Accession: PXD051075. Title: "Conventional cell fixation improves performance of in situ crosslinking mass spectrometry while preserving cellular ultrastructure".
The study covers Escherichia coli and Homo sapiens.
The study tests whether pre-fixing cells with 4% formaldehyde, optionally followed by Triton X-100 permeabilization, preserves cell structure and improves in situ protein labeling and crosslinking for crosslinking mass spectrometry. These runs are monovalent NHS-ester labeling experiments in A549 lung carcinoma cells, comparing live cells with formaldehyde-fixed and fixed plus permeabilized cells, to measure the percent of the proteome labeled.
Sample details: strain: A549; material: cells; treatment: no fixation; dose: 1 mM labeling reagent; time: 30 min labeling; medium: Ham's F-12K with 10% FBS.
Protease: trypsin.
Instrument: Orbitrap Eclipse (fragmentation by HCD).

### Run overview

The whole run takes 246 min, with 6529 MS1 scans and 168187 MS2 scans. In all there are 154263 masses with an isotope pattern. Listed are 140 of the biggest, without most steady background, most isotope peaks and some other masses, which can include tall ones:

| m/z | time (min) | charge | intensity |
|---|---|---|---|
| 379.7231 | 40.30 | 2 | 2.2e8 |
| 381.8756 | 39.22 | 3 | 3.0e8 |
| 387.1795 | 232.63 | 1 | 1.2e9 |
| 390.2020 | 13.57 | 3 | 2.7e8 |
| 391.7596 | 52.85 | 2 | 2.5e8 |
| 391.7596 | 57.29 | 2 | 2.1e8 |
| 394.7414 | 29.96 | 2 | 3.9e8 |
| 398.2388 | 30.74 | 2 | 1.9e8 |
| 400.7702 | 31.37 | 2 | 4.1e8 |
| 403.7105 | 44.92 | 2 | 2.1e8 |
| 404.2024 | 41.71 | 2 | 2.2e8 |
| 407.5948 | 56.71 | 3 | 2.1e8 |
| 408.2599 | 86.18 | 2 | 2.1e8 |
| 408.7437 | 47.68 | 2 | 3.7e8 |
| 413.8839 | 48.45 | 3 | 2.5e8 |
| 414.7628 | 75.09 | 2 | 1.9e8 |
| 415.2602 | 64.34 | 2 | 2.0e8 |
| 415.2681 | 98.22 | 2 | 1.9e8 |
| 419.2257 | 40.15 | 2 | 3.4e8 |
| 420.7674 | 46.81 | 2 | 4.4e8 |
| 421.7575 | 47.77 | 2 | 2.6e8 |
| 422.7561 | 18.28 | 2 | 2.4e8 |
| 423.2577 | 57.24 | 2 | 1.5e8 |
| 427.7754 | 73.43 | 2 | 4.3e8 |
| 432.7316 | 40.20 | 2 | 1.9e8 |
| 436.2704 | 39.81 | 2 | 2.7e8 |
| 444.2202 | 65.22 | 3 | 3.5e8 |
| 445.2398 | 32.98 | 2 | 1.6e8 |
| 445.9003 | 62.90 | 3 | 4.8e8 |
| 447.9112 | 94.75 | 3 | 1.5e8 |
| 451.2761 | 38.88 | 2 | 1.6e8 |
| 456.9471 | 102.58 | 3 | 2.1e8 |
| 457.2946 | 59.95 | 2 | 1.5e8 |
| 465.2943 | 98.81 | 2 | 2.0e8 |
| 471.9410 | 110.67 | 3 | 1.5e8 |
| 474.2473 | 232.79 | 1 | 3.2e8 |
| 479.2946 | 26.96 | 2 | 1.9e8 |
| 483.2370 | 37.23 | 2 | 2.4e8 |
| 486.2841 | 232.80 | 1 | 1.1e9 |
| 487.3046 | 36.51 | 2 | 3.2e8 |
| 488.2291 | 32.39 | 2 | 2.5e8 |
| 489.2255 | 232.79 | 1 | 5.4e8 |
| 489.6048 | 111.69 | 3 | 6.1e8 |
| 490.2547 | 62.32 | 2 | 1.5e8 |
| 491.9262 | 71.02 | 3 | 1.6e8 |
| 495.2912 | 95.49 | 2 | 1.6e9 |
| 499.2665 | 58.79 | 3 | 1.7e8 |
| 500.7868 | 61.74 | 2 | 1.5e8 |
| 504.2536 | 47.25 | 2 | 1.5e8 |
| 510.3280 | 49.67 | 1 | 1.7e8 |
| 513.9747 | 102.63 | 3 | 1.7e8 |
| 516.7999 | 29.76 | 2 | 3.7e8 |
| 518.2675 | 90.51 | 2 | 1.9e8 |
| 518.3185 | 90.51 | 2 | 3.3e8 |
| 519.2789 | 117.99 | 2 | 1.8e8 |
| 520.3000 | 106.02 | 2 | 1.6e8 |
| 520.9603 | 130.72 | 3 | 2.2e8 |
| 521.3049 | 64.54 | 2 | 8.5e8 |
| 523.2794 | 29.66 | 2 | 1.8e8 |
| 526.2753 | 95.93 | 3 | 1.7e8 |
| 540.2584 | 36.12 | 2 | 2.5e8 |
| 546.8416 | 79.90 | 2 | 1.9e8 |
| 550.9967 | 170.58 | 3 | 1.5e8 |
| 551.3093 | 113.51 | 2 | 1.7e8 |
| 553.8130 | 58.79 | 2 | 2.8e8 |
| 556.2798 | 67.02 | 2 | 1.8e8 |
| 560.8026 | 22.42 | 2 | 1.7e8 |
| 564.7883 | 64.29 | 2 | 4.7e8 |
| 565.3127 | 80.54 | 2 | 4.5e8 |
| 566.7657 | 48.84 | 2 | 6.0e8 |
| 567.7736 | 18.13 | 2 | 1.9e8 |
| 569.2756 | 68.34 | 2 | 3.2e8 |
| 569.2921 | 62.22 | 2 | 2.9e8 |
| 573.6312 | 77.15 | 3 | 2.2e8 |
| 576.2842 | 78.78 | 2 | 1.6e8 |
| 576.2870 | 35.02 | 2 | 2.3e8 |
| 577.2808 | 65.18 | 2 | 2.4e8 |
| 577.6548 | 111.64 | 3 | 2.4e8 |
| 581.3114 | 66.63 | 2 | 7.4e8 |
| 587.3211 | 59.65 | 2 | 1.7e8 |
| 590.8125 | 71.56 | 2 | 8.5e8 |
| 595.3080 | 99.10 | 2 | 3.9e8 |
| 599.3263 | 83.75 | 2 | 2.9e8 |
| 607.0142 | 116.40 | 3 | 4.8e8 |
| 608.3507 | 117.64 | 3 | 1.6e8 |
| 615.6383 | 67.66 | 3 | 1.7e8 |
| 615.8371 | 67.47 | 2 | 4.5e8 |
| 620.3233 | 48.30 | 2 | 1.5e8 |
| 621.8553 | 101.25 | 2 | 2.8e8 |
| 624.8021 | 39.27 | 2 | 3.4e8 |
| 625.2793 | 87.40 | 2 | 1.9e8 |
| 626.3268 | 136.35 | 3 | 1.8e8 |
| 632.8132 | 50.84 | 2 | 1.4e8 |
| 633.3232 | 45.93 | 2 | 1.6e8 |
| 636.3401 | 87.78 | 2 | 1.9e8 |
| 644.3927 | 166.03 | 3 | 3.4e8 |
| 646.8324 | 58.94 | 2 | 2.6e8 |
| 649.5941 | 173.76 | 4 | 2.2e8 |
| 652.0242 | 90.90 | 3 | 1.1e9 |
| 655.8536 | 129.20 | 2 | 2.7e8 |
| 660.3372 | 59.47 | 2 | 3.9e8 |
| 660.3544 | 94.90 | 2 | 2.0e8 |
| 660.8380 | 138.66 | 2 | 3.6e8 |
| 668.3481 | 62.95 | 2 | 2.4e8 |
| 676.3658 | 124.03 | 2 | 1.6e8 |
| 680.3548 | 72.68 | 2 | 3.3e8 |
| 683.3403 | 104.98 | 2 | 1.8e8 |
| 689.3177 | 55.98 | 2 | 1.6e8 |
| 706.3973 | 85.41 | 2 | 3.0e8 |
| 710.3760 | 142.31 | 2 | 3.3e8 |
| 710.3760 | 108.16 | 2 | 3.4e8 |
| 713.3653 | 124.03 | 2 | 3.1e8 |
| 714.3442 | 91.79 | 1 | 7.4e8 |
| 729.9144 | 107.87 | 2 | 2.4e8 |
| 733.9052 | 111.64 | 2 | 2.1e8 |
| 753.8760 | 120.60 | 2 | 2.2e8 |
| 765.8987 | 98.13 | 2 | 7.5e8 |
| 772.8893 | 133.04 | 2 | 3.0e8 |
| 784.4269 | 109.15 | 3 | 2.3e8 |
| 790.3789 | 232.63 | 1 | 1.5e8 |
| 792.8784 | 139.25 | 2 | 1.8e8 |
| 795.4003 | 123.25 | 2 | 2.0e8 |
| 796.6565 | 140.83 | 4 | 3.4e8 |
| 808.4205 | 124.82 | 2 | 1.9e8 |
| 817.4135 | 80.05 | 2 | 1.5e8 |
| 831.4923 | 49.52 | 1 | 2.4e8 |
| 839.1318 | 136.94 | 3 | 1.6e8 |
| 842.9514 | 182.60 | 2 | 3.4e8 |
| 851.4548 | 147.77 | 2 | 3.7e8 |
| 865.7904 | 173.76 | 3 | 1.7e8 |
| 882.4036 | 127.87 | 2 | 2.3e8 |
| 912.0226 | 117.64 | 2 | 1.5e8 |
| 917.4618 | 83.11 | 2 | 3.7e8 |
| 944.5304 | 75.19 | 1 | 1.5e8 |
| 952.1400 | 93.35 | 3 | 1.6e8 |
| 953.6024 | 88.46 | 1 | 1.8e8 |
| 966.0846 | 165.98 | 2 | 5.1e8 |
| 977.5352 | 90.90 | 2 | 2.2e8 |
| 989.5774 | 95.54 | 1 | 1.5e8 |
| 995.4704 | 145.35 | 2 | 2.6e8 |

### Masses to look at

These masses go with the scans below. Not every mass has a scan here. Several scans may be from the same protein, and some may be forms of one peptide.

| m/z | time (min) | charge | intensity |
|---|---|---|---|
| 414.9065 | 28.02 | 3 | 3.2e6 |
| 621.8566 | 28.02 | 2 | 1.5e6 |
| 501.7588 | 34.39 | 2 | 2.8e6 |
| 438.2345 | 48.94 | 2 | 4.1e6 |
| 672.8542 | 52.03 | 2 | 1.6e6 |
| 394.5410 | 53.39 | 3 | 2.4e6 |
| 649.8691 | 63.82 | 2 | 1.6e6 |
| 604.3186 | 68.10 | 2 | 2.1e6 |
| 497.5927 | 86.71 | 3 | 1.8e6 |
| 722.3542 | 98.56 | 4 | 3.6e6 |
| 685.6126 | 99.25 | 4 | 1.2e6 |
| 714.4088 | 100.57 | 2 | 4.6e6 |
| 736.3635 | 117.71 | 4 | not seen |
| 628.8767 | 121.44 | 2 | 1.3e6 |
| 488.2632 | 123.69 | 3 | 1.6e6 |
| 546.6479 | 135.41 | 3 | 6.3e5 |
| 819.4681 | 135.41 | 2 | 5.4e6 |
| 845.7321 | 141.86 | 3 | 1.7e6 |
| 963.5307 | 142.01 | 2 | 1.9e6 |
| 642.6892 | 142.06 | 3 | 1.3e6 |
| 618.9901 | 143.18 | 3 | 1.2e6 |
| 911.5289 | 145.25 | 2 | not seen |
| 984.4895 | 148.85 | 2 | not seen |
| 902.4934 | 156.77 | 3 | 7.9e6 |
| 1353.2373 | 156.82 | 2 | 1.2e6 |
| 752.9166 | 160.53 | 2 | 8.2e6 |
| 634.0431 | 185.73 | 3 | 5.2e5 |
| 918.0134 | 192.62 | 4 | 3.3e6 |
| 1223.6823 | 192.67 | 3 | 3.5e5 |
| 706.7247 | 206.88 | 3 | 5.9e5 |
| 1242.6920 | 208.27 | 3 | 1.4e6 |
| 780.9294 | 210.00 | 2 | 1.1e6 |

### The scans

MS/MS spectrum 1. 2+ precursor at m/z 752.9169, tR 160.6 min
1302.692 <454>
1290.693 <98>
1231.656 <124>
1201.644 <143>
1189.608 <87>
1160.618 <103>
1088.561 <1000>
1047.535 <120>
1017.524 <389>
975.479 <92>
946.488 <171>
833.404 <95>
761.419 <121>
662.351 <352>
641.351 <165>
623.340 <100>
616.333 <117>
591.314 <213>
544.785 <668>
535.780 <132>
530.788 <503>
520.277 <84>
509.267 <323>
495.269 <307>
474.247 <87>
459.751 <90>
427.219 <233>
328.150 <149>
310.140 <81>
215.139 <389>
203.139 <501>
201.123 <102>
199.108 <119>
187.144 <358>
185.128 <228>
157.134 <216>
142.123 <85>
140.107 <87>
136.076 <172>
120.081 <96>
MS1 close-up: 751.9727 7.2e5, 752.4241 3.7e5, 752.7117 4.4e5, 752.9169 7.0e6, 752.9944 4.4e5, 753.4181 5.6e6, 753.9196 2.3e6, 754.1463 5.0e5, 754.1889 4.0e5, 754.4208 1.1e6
Fragment ions: 136.076 Imm-Y, 185.128 y2-H2O, 187.144 a2, 203.139 y2, 215.139 b2, 310.140 internal-PTE-H2O, 328.150 internal-PTE, 427.219 internal-PTEV, 520.277 internal-KDYL, 616.333 b11²⁺, 623.340 b6-H2O, 641.351 b6, 1047.535 b9, 1160.618 b10, 1231.656 b11, 1290.693 y12, 1302.692 b12
Candidate: LTPTEVKDYLAAIA (90%)
Protein: Proteasome subunit alpha type-2 (PSMA2, P25787)

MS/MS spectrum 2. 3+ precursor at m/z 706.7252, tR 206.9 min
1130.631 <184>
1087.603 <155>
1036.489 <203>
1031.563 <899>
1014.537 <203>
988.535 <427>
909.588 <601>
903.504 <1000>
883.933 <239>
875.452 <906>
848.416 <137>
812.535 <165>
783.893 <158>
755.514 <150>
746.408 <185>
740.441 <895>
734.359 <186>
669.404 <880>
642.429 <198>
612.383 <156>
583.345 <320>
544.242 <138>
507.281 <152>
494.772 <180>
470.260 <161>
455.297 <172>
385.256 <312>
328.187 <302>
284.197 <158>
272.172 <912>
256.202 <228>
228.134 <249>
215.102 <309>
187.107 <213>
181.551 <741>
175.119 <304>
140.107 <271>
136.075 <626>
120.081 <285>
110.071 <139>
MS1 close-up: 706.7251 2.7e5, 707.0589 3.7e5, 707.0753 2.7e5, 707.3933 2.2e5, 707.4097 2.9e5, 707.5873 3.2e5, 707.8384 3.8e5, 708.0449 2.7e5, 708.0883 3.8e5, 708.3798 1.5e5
Fragment ions: 136.075 Imm-Y, 175.119 y1, 228.134 internal-VQ, 256.202 a2, 272.172 y2, 284.197 b2, 385.256 y3, 470.260 b4, 494.772 b8²⁺, 583.345 b5, 612.383 y5, 669.404 y6, 740.441 y7, 746.408 b6, 875.452 b7, 903.504 y8, 988.535 b8, 1014.537 y9-NH3, 1031.563 y9, 1087.603 b9, 1130.631 y10
Candidate: K(+56.03)VADLYELVQYAGNIIPR (45%); else (+56.03)-KVADLYELVQYAGNIIPR (40%)
The peaks do not settle the modification site.
Protein: Vacuolar protein sorting-associated protein 35 (VPS35, Q96QK1)

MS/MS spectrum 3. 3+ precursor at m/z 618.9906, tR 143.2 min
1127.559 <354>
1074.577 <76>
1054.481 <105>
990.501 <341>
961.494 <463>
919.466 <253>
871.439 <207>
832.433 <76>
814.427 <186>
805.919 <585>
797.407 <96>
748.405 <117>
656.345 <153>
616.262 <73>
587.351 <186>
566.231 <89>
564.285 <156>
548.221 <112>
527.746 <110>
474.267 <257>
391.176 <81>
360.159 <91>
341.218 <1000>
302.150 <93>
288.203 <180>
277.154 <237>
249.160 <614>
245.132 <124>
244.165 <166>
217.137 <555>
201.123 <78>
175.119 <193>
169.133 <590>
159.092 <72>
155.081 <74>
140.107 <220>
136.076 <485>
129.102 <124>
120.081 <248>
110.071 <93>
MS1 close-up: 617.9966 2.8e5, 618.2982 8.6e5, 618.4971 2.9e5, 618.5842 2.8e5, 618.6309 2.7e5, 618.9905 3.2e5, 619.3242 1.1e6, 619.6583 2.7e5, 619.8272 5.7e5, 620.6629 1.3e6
Fragment ions: 110.071 Imm-H, 175.119 y1, 217.137 a2, 245.132 b2, 288.203 y2, 302.150 internal-MLG, 360.159 b3, 474.267 y4, 564.285 y10²⁺, 587.351 y5, 656.345 y11²⁺, 748.405 y13²⁺, 797.407 y14-NH3²⁺, 805.919 y14²⁺, 814.427 y7-H2O, 832.433 y7, 871.439 y15²⁺, 919.466 y8, 990.501 y9, 1127.559 y10
Candidate: LMDALK(+56.03)HASNMLGELR (90%)
Protein: Vacuolar protein sorting-associated protein 35 (VPS35, Q96QK1)

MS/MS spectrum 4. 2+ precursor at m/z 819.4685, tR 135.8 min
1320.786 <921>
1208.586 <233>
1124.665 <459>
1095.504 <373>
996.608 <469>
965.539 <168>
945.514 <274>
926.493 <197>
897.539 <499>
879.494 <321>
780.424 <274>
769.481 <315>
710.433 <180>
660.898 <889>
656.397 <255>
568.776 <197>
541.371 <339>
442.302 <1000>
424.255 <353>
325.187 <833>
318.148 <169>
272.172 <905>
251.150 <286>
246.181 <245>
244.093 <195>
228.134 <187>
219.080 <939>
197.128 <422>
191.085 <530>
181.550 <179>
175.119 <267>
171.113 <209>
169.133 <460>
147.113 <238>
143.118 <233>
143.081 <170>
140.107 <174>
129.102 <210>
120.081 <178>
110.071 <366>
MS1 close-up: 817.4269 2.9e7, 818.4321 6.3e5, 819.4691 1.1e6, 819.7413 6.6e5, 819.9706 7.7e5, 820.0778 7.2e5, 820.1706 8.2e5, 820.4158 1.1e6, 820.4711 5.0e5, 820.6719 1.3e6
Fragment ions: 129.102 y1-H2O, 147.113 y1, 169.133 internal-VP-CO, 191.085 a2, 197.128 internal-VP, 219.080 b2, 228.134 internal-VQ, 246.181 y2, 318.148 b3, 325.187 internal-PVQ, 424.255 internal-VPVQ, 442.302 y4, 541.371 y5, 656.397 y6, 660.898 y12²⁺, 710.433 y13²⁺, 769.481 y7, 897.539 y8, 996.608 y9, 1124.665 y10, 1320.786 y12
Candidate: SMVPVQVQLDVPVVK (99%)
Protein: Regulator of chromosome condensation (RCC1, P18754)

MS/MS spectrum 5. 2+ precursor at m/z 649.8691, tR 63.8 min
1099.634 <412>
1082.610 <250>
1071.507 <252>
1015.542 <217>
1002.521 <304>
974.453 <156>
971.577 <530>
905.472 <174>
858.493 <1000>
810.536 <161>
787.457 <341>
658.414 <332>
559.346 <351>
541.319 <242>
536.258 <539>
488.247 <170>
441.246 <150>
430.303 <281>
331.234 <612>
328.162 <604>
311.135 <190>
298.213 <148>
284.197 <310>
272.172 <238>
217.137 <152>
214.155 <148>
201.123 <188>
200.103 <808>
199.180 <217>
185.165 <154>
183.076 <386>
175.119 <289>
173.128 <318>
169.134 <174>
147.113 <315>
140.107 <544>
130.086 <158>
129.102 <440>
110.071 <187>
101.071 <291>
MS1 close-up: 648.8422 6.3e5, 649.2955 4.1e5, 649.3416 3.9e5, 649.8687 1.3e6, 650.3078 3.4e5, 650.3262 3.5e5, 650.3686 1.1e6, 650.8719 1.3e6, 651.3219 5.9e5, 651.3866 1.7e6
Fragment ions: 101.071 Imm-Q, 129.102 y1-H2O, 130.086 y1-NH3, 147.113 y1, 183.076 b2-NH3, 200.103 b2, 284.197 internal-VK(+56.03), 311.135 b3-NH3, 328.162 b3, 331.234 y2, 430.303 y3, 441.246 b4, 541.319 y9-H2O²⁺, 559.346 y4, 658.414 y5, 787.457 y6, 858.493 y7, 971.577 y8, 1082.610 y9-NH3, 1099.634 y9
Candidate: AQQLAEVEVK(+56.03)K (90%)
Protein: Major vault protein (MVP, Q14764)

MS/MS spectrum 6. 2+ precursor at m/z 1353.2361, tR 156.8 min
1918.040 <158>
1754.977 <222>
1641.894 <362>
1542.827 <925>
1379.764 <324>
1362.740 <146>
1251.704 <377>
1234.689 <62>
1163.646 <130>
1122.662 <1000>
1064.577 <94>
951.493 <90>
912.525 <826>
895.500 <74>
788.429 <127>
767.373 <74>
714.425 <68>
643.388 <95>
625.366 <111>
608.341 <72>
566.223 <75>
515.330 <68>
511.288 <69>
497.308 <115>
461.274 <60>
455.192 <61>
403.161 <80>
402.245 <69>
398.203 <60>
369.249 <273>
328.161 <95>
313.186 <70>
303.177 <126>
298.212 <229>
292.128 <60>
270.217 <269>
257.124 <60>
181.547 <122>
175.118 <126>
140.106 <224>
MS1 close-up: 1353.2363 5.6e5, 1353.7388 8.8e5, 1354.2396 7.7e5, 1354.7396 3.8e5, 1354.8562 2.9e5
Fragment ions: 175.118 y1, 257.124 internal-QQ, 270.217 a2, 292.128 internal-QY, 298.212 b2, 303.177 y2, 313.186 internal-LAQ, 328.161 internal-AQQ, 369.249 b3, 398.203 internal-PTAQ, 402.245 y3, 455.192 internal-QYY, 497.308 b4, 511.288 internal-PTAQL, 515.330 y4, 608.341 b5-NH3, 625.366 b5, 643.388 y5, 714.425 y6, 788.429 b6, 895.500 y8-NH3, 912.525 y8, 951.493 b7, 1064.577 b8, 1122.662 y10, 1163.646 b9, 1251.704 y11, 1362.740 y12-NH3, 1379.764 y12, 1542.827 y13, 1641.894 y14, 1754.977 y15, 1918.040 y16
Candidate: K(+56.03)LAQQYYLVYQEPIPTAQLVQR (75%); else (+56.03)-KLAQQYYLVYQEPIPTAQLVQR (15%)
The peaks do not settle the modification site.
Protein: Proteasome subunit alpha type-2 (PSMA2, P25787)

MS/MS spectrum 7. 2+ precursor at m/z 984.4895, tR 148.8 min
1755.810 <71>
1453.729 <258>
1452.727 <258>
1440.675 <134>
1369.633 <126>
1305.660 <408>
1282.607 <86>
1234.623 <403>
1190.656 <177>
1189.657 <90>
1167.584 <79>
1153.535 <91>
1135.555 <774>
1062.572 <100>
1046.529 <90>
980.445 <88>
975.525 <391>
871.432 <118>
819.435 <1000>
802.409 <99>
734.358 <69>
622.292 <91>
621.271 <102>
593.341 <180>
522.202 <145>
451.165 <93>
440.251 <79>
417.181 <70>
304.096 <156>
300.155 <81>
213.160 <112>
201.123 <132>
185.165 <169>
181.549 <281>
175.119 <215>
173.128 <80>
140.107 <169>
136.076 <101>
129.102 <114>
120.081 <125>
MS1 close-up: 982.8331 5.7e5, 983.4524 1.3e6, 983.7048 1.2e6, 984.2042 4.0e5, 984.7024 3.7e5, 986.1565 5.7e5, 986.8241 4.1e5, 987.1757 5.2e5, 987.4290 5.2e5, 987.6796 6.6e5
Fragment ions: 120.081 Imm-F, 175.119 y1, 185.165 a2, 213.160 b2, 304.096 internal-DGM, 451.165 internal-DGMF, 593.341 y4, 734.358 b7, 802.409 y6-NH3, 819.435 y6, 975.525 y8, 1135.555 y9, 1234.623 y10, 1305.660 y11, 1452.727 y12, 1453.729 y12 13C, 1755.810 y15
Candidate: IVDGMFAVC(+57.02)GVPESK(+56.03)FR (90%)
Protein: Histidine--tRNA ligase, mitochondrial (HARS2, P49590)

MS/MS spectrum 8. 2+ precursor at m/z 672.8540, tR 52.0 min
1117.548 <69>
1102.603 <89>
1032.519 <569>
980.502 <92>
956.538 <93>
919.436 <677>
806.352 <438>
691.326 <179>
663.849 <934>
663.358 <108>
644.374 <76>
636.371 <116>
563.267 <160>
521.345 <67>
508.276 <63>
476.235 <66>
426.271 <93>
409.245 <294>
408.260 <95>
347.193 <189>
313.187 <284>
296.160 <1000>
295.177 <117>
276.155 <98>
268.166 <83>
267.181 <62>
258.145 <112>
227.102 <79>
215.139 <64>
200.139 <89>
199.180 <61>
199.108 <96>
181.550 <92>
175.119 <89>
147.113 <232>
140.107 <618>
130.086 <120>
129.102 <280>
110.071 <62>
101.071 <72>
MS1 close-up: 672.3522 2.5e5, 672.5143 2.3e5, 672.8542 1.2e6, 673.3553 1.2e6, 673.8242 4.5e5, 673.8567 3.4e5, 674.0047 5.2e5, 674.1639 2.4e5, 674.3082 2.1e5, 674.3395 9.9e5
Fragment ions: 101.071 a1, 129.102 y1-H2O, 130.086 y1-NH3, 147.113 y1, 258.145 y2-H2O, 276.155 y2, 295.177 b2-H2O, 296.160 b2-NH3, 313.187 b2, 347.193 y3, 408.260 b3-H2O, 409.245 b3-NH3, 426.271 b3, 476.235 y4, 521.345 b4-H2O, 563.267 y5, 636.371 b5-H2O, 663.849 parent-H2O²⁺, 691.326 y6, 806.352 y7, 919.436 y8, 980.502 b8-H2O, 1032.519 y9
Candidate: QK(+56.03)ILDQSEAEK (90%)
Protein: Major vault protein (MVP, Q14764)

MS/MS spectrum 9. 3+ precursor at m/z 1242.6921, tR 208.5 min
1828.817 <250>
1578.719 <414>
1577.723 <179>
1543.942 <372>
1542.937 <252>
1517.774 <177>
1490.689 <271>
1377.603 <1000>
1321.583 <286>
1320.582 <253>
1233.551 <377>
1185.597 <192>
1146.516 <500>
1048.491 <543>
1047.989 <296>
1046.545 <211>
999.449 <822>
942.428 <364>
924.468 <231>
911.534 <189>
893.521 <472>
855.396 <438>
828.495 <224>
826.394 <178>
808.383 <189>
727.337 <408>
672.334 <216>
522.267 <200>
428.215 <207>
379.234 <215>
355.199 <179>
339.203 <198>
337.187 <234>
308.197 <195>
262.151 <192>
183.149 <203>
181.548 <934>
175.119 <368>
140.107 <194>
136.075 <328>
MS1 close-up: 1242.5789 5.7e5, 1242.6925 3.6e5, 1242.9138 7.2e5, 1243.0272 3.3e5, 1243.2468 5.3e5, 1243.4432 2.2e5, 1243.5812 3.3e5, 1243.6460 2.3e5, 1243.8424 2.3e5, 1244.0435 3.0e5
Fragment ions: 136.075 Imm-Y, 428.215 b4, 672.334 b6, 893.521 y8, 1542.937 y14, 1543.942 y14 13C
Candidate: LAQDPFPLYPGEVLEK(+56.03)DITPLQVVLPNTALHLK with an M+1 precursor (40%)
Protein: Major vault protein (MVP, Q14764), if the peptide is right

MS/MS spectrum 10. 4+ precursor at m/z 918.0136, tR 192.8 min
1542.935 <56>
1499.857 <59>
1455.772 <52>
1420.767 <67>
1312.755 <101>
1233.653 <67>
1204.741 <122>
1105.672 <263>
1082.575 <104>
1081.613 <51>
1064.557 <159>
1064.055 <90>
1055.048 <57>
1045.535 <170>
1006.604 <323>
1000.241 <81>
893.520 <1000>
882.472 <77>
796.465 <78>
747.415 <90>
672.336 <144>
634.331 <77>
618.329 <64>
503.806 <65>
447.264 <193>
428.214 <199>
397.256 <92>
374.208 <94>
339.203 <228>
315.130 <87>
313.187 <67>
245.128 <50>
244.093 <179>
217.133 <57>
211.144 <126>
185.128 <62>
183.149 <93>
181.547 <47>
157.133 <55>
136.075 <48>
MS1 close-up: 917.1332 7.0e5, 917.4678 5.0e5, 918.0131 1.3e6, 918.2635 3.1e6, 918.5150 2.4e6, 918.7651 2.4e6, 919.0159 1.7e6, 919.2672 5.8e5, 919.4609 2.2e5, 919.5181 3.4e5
Fragment ions: 136.075 Imm-Y, 157.133 a2, 183.149 internal-PL-CO, 185.128 b2, 211.144 internal-PL, 217.133 internal-PF-CO, 244.093 internal-QD, 245.128 internal-PF, 313.187 b3, 315.130 internal-AQD, 339.203 internal-PLQ, 374.208 internal-PLY, 397.256 y3, 428.214 b4, 447.264 y8²⁺, 503.806 y9²⁺, 618.329 internal-PFPLY, 634.331 internal-PNTALH, 672.336 b6, 796.465 y7, 882.472 b8, 893.520 y8, 1006.604 y9, 1045.535 b9, 1055.048 b19-H2O²⁺, 1064.055 b19²⁺, 1064.557 b19²⁺ 13C, 1105.672 y10, 1204.741 y11, 1312.755 y24²⁺, 1542.935 y14
Candidate: LAQDPFPLYPGEVLEKDITPLQVVLPNTALHLK (90%)
Protein: Major vault protein (MVP, Q14764)

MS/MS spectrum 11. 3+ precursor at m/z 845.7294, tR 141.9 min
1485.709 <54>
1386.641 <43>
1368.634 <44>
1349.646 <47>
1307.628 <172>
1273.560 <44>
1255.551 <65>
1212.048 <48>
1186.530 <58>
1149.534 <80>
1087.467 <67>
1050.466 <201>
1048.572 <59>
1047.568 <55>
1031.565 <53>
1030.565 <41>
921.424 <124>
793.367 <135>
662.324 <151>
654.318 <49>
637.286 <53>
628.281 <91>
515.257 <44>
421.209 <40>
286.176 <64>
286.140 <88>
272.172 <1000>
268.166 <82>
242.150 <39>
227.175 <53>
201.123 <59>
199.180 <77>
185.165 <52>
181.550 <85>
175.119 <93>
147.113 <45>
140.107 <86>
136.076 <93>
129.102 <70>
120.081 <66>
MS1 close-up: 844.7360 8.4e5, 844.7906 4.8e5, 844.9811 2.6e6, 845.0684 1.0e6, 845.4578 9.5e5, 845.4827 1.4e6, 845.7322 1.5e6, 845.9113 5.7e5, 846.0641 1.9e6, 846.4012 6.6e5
Fragment ions: 120.081 Imm-F, 136.076 Imm-Y, 175.119 y1, 201.123 internal-SL, 272.172 y2, 286.140 b3, 515.257 y4, 628.281 b12-H2O²⁺, 637.286 b12²⁺, 662.324 y5, 793.367 y6, 921.424 y7, 1050.466 y8, 1087.467 b10, 1149.534 y9, 1186.530 b11, 1255.551 b12-H2O, 1273.560 b12, 1349.646 y11, 1368.634 b13-H2O, 1386.641 b13, 1485.709 b14
Candidate: IGDYVQC(+57.02)HGGVSLVEQMFQDPR (99%)
Protein: Histidine--tRNA ligase, mitochondrial (HARS2, P49590)

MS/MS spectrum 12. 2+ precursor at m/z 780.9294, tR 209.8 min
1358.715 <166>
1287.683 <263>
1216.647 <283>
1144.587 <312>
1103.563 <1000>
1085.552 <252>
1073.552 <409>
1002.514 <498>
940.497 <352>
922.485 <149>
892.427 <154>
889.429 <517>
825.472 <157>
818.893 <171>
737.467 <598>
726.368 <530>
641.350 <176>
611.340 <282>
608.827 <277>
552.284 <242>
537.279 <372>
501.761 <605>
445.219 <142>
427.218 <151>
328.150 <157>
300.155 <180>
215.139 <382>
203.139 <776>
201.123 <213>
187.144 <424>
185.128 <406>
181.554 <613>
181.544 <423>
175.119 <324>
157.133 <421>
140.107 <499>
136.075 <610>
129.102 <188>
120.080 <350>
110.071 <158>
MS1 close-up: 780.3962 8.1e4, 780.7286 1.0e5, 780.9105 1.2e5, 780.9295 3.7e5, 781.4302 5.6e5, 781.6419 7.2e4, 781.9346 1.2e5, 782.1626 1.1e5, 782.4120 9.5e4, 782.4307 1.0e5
Relative to scan 1, this peptide measures about 56.02 Da heavier. The peaks in common include scan 1's b2, b6 and y2. Moved by the same mass: scan 1's b9 to 1103.563, b10 to 1216.647, b11 to 1287.683, b12 to 1358.715.
Fragment ions: 136.075 Imm-Y, 185.128 y2-H2O, 187.144 a2, 203.139 y2, 215.139 b2, 300.155 internal-TPT, 328.150 internal-PTE, 427.218 internal-PTEV, 552.284 b9²⁺, 608.827 b10²⁺, 611.340 internal-PTEVK(+56.03), 641.350 b6, 726.368 internal-PTEVK(+56.03)D, 825.472 b7, 922.485 b8-H2O, 940.497 b8, 1085.552 b9-H2O, 1103.563 b9, 1216.647 b10, 1287.683 b11, 1358.715 b12
Candidate: LTPTEVK(+56.03)DYLAAIA (90%)
Protein: Proteasome subunit alpha type-2 (PSMA2, P25787)

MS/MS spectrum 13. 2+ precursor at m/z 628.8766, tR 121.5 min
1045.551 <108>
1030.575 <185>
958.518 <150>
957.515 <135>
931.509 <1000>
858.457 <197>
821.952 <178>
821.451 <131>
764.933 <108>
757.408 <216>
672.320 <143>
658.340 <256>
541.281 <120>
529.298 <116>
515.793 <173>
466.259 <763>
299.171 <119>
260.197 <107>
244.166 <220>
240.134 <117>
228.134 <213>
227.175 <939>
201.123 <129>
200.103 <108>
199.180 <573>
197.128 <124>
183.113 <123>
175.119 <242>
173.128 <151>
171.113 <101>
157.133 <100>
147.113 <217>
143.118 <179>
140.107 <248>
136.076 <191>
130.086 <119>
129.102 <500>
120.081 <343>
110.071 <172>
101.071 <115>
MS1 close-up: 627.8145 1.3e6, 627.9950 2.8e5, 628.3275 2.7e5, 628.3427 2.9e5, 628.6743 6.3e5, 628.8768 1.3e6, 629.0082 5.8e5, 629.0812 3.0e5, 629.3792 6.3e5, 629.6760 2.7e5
Fragment ions: 129.102 y1-H2O, 130.086 y1-NH3, 147.113 y1, 197.128 internal-VP, 199.180 a2, 227.175 b2, 260.197 y2, 466.259 y7²⁺, 515.793 y8²⁺, 541.281 internal-VPK(+56.03)C(+57.02), 672.320 internal-PK(+56.03)C(+57.02)VM, 931.509 y7, 1030.575 y8
Candidate: LLVPK(+56.03)C(+57.02)VMLK (40%)
Protein: Regulator of chromosome condensation (RCC1, P18754), if the peptide is right

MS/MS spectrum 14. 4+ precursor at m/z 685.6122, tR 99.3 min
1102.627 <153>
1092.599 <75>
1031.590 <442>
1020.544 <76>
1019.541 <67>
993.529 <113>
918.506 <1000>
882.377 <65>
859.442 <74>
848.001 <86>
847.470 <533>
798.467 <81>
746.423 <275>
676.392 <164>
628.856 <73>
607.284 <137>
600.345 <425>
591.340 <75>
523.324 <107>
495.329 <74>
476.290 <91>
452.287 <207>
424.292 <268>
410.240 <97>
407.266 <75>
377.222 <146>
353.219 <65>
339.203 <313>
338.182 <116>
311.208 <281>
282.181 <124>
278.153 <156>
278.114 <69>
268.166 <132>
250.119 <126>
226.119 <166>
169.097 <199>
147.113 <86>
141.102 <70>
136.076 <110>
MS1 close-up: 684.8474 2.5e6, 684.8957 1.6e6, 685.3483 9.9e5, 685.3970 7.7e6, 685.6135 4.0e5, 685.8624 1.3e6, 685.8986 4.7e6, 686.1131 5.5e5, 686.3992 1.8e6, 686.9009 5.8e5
Fragment ions: 136.076 Imm-Y, 169.097 b2-H2O, 338.182 y2, 607.284 y5, 798.467 b14²⁺, 848.001 b15²⁺, 882.377 y8
Candidate: SVHKVEPITK(+56.03)HIGLVYSGMGPDYR (20%); else SVHK(+56.03)VEPITKHIGLVYSGMGPDYR (10%)
The peaks do not settle the modification site.
Protein: Proteasome subunit alpha type-2 (PSMA2, P25787), if the peptide is right

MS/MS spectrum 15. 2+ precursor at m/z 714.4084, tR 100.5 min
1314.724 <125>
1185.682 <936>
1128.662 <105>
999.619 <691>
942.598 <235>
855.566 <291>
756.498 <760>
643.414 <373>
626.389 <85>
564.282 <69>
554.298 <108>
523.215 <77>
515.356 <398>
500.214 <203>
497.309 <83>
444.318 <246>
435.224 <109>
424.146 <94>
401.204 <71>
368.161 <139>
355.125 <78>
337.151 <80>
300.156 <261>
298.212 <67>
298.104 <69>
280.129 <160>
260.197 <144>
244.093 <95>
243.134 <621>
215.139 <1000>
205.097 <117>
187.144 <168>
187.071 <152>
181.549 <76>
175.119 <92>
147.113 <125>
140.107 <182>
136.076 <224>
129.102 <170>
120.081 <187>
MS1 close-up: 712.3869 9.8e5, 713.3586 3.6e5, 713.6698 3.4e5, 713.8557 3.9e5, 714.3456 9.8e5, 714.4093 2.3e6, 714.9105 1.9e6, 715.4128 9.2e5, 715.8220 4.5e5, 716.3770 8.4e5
Fragment ions: 129.102 y1-H2O, 147.113 y1, 187.071 internal-EG, 215.139 a2, 243.134 b2, 244.093 internal-GEG, 260.197 y2, 298.212 internal-K(+56.03)L, 300.156 b3, 444.318 y3, 497.309 internal-LQAK(+56.03), 515.356 y4, 626.389 y5-NH3, 643.414 y5, 756.498 y6, 855.566 y7, 942.598 y8, 999.619 y9, 1128.662 y10, 1185.682 y11, 1314.724 y12
Candidate: IEGEGSVLQAK(+56.03)LK (90%)
Protein: Major vault protein (MVP, Q14764)

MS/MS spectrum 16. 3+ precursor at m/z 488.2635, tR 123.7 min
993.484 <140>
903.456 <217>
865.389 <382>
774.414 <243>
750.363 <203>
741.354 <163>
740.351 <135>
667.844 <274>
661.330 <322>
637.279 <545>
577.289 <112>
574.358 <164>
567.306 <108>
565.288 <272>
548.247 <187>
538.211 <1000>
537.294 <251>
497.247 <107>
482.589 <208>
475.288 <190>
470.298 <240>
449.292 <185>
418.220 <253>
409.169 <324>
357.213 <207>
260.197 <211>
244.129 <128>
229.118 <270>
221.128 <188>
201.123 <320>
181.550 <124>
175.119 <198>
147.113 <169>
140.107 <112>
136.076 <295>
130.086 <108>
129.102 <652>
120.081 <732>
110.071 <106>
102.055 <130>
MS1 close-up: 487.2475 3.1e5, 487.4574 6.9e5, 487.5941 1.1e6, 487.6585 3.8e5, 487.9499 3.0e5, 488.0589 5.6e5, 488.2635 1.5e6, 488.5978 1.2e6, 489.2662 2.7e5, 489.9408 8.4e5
Fragment ions: 102.055 Imm-E, 175.119 y1, 244.129 b2, 357.213 b3, 409.169 y3, 470.298 b4, 482.589 parent-NH3³⁺, 497.247 y8²⁺, 538.211 y4, 637.279 y5, 667.844 y11²⁺, 750.363 y6, 865.389 y7, 993.484 y8
Candidate: KDILKDLVEMCR (99%)
Protein: Vacuolar protein sorting-associated protein 35 (VPS35, Q96QK1)

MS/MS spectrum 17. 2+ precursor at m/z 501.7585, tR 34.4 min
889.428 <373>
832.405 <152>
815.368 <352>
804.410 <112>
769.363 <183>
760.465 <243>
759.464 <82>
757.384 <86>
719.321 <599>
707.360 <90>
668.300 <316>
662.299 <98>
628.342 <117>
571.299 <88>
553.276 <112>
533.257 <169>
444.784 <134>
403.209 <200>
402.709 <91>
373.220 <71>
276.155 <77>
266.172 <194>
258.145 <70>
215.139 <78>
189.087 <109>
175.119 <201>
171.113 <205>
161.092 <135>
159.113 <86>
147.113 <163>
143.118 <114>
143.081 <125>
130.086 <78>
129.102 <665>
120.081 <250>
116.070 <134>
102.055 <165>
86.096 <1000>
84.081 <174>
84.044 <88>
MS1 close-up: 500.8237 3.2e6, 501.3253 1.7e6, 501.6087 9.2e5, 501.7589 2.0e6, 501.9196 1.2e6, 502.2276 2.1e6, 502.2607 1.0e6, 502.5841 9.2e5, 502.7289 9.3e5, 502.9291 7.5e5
Fragment ions: 84.044 Imm-E-H2O, 84.081 Imm-K-NH3, 86.096 Imm-L/I, 102.055 Imm-E, 129.102 y1-H2O, 130.086 y1-NH3, 143.118 a2, 147.113 y1, 171.113 b2, 258.145 y2-H2O, 276.155 y2, 533.257 y5, 662.299 y6, 719.321 y7, 832.405 y8, 889.428 y9
Candidate: LGLGEGAEEK (99%)
Protein: Regulator of chromosome condensation (RCC1, P18754)
Apparently also in the isolation window: HPPAPAEPSSDLASK, 3+, precursor 501.92. Ions: 403.209 b4, 571.299 b6, 707.360 y7, 804.410 y8

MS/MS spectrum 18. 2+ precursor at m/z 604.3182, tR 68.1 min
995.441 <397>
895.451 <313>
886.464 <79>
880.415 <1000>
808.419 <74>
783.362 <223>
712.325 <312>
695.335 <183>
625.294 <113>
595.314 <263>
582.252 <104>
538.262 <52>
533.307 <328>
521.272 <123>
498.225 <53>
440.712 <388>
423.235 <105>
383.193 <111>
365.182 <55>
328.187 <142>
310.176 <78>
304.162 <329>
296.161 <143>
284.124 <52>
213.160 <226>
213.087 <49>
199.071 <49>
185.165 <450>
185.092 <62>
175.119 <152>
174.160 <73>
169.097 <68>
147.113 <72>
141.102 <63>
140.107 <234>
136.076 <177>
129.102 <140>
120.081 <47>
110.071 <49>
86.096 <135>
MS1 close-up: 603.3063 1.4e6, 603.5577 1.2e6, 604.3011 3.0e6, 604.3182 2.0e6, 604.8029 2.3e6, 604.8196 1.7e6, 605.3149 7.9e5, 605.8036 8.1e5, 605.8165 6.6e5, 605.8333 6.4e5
Fragment ions: 86.096 Imm-L/I, 136.076 Imm-Y, 175.119 y1, 296.161 b2-NH3, 304.162 y2, 383.193 b3-NH3, 582.252 y4, 595.314 parent-H2O²⁺, 695.335 y5, 808.419 y6, 886.464 b7-H2O, 895.451 y7
Candidate: QK(+56.03)SILYDER (75%)
Protein: Proteasome subunit alpha type-2 (PSMA2, P25787), if the peptide is right

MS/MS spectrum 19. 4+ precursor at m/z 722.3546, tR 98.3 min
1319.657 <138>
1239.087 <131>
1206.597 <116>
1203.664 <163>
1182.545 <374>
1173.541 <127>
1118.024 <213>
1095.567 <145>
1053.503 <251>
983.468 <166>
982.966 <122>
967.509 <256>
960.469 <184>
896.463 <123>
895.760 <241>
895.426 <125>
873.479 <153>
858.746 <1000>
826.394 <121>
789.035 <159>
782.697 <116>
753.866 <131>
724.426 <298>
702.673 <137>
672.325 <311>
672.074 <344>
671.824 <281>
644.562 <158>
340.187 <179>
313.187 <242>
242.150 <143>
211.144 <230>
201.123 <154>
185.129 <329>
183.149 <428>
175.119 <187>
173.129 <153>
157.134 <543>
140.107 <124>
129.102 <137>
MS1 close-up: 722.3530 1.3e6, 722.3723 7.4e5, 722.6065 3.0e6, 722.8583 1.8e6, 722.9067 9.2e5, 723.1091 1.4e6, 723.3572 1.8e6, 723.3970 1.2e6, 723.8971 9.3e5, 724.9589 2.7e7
Fragment ions: 157.134 a2, 175.119 y1, 183.149 internal-PL-CO, 185.129 b2, 211.144 internal-PL, 242.150 internal-LQ, 313.187 b3, 340.187 internal-PLE, 702.673 y18³⁺, 724.426 y5, 826.394 y21³⁺, 858.746 y22³⁺, 967.509 y8, 1053.503 y18²⁺, 1095.567 y9, 1118.024 y19²⁺, 1173.541 y20-H2O²⁺, 1182.545 y20²⁺, 1239.087 y21²⁺, 1319.657 y11
Candidate: ALQPLEEGEDEEKVSHQAGDHWLIR (99%)
Protein: Major vault protein (MVP, Q14764)

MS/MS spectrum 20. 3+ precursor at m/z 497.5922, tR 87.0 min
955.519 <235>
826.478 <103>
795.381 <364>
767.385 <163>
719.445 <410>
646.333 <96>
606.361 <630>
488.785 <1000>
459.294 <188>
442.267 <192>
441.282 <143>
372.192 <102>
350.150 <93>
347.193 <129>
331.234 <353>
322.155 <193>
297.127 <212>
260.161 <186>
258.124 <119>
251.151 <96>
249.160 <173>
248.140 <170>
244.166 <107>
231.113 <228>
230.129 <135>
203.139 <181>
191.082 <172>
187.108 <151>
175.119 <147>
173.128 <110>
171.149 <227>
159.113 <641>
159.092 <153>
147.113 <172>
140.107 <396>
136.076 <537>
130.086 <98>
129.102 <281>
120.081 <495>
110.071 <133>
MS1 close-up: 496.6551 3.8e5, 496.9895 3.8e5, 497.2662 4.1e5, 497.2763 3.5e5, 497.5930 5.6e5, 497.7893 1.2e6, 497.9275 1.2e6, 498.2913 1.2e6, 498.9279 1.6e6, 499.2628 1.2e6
Fragment ions: 110.071 Imm-H, 129.102 y1-H2O, 130.086 y1-NH3, 136.076 Imm-Y, 147.113 y1, 159.092 Imm-W, 159.113 a2, 187.108 b2, 826.478 y7, 955.519 y8
Candidate: SVYWENTLHTLK (90%)
Protein: Nuclear pore complex protein Nup107 (NUP107, P57740)

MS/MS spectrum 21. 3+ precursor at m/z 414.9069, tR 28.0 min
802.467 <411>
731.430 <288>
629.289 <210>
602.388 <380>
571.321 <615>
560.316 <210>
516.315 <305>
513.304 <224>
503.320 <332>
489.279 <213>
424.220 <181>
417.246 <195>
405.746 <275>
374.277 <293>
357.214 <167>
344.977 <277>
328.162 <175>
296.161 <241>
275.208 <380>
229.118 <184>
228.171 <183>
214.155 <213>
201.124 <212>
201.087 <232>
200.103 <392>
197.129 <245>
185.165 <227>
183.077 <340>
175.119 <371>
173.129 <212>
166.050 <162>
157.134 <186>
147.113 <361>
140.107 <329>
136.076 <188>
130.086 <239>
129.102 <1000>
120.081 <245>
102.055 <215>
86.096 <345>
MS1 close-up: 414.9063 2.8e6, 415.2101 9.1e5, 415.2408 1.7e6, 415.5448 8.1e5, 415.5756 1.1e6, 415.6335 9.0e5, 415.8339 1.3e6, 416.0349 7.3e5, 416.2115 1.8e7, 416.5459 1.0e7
Relative to scan 5, the neutral mass is about 56.02 Da lighter. Recurring here: that scan's b2, b3 and y1. Shifted by that mass: that scan's y2 to 275.208, y3 to 374.277, y4 to 503.320, y5 to 602.388, y6 to 731.430.
Fragment ions: 86.096 Imm-L/I, 102.055 Imm-E, 129.102 y1-H2O, 130.086 y1-NH3, 147.113 y1, 183.077 b2-NH3, 200.103 b2, 275.208 y2, 328.162 b3, 357.214 y6-H2O²⁺, 374.277 y3, 424.220 b4-NH3, 503.320 y4, 513.304 y9-H2O²⁺, 602.388 y5, 731.430 y6, 802.467 y7
Candidate: AQQLAEVEVKK (99%)
Protein: Major vault protein (MVP, Q14764)

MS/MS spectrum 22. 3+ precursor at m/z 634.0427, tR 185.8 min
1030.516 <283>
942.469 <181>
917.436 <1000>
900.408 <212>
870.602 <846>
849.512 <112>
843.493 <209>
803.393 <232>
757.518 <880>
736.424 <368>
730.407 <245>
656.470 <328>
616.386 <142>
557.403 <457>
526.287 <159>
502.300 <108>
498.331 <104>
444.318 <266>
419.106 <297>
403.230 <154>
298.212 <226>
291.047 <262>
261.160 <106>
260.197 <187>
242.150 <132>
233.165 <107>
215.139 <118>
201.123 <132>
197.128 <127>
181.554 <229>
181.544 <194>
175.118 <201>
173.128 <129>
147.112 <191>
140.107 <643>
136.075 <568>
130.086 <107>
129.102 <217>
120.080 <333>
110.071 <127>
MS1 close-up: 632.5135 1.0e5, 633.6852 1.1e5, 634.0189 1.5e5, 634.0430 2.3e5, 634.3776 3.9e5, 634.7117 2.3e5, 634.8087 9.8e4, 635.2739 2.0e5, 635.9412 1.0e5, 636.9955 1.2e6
Fragment ions: 129.102 y1-H2O, 130.086 y1-NH3, 136.075 Imm-Y, 147.112 y1, 173.128 internal-TV-CO, 197.128 internal-PV, 201.123 internal-TV, 215.139 internal-LT, 260.197 y2, 298.212 internal-LK(+56.03), 444.318 y3, 498.331 internal-TVLK(+56.03), 526.287 b5, 557.403 y4, 656.470 y5, 757.518 y6, 803.393 b7, 870.602 y7, 900.408 b8-NH3, 917.436 b8, 1030.516 b9
Candidate: IPVDTYNNILTVLK(+56.03)LK (90%)
Protein: Vacuolar protein sorting-associated protein 35 (VPS35, Q96QK1)

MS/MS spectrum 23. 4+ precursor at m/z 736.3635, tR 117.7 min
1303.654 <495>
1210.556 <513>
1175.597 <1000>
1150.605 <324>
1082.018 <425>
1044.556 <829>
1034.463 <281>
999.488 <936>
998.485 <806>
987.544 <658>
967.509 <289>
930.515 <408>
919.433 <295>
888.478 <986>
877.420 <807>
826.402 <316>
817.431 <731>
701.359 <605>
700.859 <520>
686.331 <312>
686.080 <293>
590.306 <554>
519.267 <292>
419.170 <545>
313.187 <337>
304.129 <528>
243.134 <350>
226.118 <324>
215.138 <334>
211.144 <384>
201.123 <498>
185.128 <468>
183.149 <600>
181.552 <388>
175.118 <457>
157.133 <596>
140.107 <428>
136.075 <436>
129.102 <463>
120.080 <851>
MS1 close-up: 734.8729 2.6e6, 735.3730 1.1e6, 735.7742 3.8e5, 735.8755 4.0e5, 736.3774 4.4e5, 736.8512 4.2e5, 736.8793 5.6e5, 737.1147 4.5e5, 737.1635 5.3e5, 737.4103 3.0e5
Fragment ions: 157.133 a2, 175.118 y1, 185.128 b2, 313.187 b3, 700.859 y12-H2O²⁺, 701.359 y12-NH3²⁺, 877.420 y22³⁺, 967.509 y8, 1210.556 y20²⁺
Candidate: ALQPLEEGEDEEK(+56.03)VSHQAGDHWLIR (30%)
Protein: Major vault protein (MVP, Q14764), if the peptide is right

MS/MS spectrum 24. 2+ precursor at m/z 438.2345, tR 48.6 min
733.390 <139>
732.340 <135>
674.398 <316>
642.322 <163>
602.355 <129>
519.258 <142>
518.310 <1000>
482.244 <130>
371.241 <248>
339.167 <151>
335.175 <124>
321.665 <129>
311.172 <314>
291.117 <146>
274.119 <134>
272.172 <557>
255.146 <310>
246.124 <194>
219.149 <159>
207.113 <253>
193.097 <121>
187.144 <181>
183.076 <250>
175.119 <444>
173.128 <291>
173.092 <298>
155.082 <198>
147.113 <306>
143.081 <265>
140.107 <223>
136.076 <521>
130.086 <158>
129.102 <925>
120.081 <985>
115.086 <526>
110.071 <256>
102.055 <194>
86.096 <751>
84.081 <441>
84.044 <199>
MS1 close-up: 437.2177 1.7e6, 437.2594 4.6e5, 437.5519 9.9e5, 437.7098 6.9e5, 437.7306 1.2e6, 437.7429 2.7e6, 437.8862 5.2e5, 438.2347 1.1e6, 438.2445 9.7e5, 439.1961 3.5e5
Fragment ions: 84.044 Imm-E-H2O, 84.081 Imm-K-NH3, 86.096 Imm-L/I, 102.055 Imm-E, 115.086 a2, 129.102 y1-H2O, 130.086 y1-NH3, 143.081 b2, 147.113 y1, 519.258 y4, 733.390 y6
Candidate: AATLEGWK (90%)
Protein: Nuclear pore complex protein Nup107 (NUP107, P57740)

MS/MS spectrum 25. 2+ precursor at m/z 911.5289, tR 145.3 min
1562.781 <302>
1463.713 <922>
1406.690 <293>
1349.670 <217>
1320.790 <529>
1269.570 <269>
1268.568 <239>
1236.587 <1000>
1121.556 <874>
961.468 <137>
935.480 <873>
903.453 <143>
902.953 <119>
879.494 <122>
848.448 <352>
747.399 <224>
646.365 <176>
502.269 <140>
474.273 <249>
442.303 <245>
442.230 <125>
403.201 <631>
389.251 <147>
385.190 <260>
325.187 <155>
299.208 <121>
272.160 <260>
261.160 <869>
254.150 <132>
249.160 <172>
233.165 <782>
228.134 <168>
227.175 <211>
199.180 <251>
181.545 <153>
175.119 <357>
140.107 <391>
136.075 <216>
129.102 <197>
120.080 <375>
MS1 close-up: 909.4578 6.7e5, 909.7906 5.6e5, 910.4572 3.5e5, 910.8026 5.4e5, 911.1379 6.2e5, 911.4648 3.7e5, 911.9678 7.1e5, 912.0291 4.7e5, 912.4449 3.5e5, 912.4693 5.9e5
Fragment ions: 129.102 y1-H2O, 254.150 b2-H2O, 272.160 b2, 385.190 b3-H2O, 403.201 b3, 442.303 y4, 474.273 a4, 502.269 b4, 1320.790 y12
Candidate: K(+56.03)SMVPVQVQLDVPVVK (40%)
Protein: Regulator of chromosome condensation (RCC1, P18754), if the peptide is right

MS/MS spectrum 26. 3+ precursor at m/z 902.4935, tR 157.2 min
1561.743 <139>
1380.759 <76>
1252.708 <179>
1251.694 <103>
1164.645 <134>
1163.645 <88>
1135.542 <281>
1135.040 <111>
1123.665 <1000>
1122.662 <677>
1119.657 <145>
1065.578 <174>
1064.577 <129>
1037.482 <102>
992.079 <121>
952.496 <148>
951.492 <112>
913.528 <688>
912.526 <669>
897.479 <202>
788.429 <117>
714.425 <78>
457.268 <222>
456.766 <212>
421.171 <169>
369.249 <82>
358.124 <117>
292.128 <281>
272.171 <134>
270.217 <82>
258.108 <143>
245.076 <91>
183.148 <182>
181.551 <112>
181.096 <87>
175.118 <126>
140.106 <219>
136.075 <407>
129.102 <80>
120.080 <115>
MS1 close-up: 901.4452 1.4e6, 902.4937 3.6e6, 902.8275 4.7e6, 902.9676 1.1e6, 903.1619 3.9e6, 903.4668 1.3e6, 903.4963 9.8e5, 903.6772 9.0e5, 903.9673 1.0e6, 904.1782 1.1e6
Fragment ions: 136.075 Imm-Y, 175.118 y1, 270.217 a2, 369.249 b3, 421.171 internal-YQE, 456.766 y8²⁺, 457.268 y8²⁺ 13C, 714.425 y6, 788.429 b6, 897.479 b14²⁺, 912.526 y8, 913.528 y8 13C, 951.492 b7, 1064.577 b8, 1122.662 y10, 1163.645 b9, 1251.694 y11
Candidate: K(+56.03)LAQQYYLVYQEPIPTAQLVQR (30%)
Protein: Proteasome subunit alpha type-2 (PSMA2, P25787), if the peptide is right

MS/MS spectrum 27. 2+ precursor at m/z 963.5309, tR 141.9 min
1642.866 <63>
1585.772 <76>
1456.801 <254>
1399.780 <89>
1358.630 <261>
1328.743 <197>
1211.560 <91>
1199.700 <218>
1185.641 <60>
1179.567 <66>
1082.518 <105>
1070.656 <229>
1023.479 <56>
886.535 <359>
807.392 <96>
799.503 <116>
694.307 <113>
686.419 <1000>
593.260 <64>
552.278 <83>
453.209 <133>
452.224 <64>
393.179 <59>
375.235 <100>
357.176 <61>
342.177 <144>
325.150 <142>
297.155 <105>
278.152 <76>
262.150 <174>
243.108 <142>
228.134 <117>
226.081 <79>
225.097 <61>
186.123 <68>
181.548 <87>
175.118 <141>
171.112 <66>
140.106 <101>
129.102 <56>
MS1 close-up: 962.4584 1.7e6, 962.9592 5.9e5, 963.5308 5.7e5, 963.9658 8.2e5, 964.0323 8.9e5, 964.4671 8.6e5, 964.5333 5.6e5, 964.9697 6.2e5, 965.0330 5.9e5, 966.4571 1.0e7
Relative to scan 17, this peptide measures about 923.54 Da heavier. Shared peaks include that scan's b2. Moved by the same mass: scan 17's y1 to 1070.656 (y9 here), y2 to 1199.700 (y10 here), y5 to 1456.801 (y13 here), y7 to 1642.866 (y15 here).
Fragment ions: 171.112 b2, 175.118 y1, 228.134 internal-GLG, 262.150 y2, 357.176 internal-GLGE, 375.235 y3, 686.419 y6, 799.503 y7, 886.535 y8, 1070.656 y9, 1199.700 y10, 1328.743 y11, 1399.780 y12, 1456.801 y13, 1642.866 y15
Candidate: LGLGEGAEEK(+56.03)SIPTLISR (90%)
Protein: Regulator of chromosome condensation (RCC1, P18754)

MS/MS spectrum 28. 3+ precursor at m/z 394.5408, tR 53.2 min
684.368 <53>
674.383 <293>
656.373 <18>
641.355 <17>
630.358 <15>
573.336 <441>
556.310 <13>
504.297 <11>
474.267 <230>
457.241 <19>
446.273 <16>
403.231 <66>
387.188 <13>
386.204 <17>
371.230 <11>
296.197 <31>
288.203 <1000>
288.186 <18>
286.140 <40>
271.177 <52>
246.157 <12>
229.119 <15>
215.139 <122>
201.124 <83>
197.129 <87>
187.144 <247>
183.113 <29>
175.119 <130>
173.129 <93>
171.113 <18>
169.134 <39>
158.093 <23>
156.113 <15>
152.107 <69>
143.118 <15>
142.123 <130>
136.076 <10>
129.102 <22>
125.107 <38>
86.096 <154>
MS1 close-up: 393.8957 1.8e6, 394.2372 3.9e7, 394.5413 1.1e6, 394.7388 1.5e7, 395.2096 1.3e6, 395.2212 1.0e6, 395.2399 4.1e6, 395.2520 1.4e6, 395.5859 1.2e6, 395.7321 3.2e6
Fragment ions: 86.096 Imm-L/I, 158.093 y1-NH3, 175.119 y1, 201.124 a2, 229.119 b2, 504.297 y4, 641.355 y5
Candidate: DLSPQHMVVR (90%)
Protein: Histidine--tRNA ligase, mitochondrial (HARS2, P49590)

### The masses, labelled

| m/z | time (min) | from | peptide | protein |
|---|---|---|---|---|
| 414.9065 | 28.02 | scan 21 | AQQLAEVEVKK | MVP |
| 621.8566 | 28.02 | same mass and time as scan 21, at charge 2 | AQQLAEVEVKK | MVP |
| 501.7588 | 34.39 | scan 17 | LGLGEGAEEK | RCC1 |
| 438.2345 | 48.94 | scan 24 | AATLEGWK | NUP107 |
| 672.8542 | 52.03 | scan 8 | QK(+56.03)ILDQSEAEK | MVP |
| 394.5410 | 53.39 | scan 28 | DLSPQHMVVR | HARS2 |
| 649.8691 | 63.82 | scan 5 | AQQLAEVEVK(+56.03)K | MVP |
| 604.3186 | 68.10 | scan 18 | QK(+56.03)SILYDER (uncertain) | PSMA2, if the peptide is right |
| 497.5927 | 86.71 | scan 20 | SVYWENTLHTLK | NUP107 |
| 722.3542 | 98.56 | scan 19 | ALQPLEEGEDEEKVSHQAGDHWLIR | MVP |
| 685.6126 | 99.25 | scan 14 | SVHKVEPITK(+56.03)HIGLVYSGMGPDYR (only a guess) | PSMA2, if the peptide is right |
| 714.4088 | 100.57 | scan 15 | IEGEGSVLQAK(+56.03)LK | MVP |
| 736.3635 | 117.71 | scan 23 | ALQPLEEGEDEEK(+56.03)VSHQAGDHWLIR (only a guess) | MVP, if the peptide is right |
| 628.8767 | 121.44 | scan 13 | LLVPK(+56.03)C(+57.02)VMLK (only a guess) | RCC1, if the peptide is right |
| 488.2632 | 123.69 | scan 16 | KDILKDLVEMCR | VPS35 |
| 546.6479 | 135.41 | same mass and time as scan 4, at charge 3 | SMVPVQVQLDVPVVK | RCC1 |
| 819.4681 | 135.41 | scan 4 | SMVPVQVQLDVPVVK | RCC1 |
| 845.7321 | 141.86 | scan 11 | IGDYVQC(+57.02)HGGVSLVEQMFQDPR | HARS2 |
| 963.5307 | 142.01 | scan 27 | LGLGEGAEEK(+56.03)SIPTLISR | RCC1 |
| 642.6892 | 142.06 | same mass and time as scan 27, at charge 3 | LGLGEGAEEK(+56.03)SIPTLISR | RCC1 |
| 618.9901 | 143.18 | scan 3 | LMDALK(+56.03)HASNMLGELR | VPS35 |
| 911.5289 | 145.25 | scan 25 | K(+56.03)SMVPVQVQLDVPVVK (only a guess) | RCC1, if the peptide is right |
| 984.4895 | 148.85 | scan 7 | IVDGMFAVC(+57.02)GVPESK(+56.03)FR | HARS2 |
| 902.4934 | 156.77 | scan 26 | K(+56.03)LAQQYYLVYQEPIPTAQLVQR (only a guess) | PSMA2, if the peptide is right |
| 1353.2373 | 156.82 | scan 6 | K(+56.03)LAQQYYLVYQEPIPTAQLVQR (site uncertain) | PSMA2 |
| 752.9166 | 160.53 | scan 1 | LTPTEVKDYLAAIA | PSMA2 |
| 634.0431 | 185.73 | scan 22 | IPVDTYNNILTVLK(+56.03)LK | VPS35 |
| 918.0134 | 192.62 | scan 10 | LAQDPFPLYPGEVLEKDITPLQVVLPNTALHLK | MVP |
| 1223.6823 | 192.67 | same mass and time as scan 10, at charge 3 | LAQDPFPLYPGEVLEKDITPLQVVLPNTALHLK | MVP |
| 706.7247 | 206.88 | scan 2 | K(+56.03)VADLYELVQYAGNIIPR (site uncertain) | VPS35 |
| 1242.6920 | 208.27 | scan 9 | LAQDPFPLYPGEVLEK(+56.03)DITPLQVVLPNTALHLK with an M+1 precursor (only a guess) | MVP, if the peptide is right |
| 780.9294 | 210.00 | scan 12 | LTPTEVK(+56.03)DYLAAIA | PSMA2 |

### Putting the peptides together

- Scans 1, 6 and 12: 2 peptides of Proteasome subunit alpha type-2 (PSMA2, P25787). These scans cover residues 92-113 and 221-234 of its 234 residues. Scans 14, 18 and 26 may belong here too.
- Scans 2, 3, 16 and 22: 4 peptides of Vacuolar protein sorting-associated protein 35 (VPS35, Q96QK1). These scans cover residues 39-54, 90-107, 127-138 and 404-419 of its 796 residues.
- Scans 4, 17 and 27: 3 peptides of Regulator of chromosome condensation (RCC1, P18754). These scans cover residues 162-176 and 326-343 of its 421 residues. Scans 13 and 25 may belong here too.
- Scans 5, 8, 10, 15, 19 and 21: 5 peptides of Major vault protein (MVP, Q14764). These scans cover residues 92-124, 336-360, 691-701, 735-747 and 784-794 of its 893 residues. Scans 9 and 23 may belong here too.
- Scans 7, 11 and 28: 3 peptides of Histidine--tRNA ligase, mitochondrial (HARS2, P49590). These scans cover residues 65-74, 217-233 and 268-289 of its 506 residues.
- Scans 20 and 24: 2 peptides of Nuclear pore complex protein Nup107 (NUP107, P57740). These scans cover residues 294-305 and 375-382 of its 925 residues.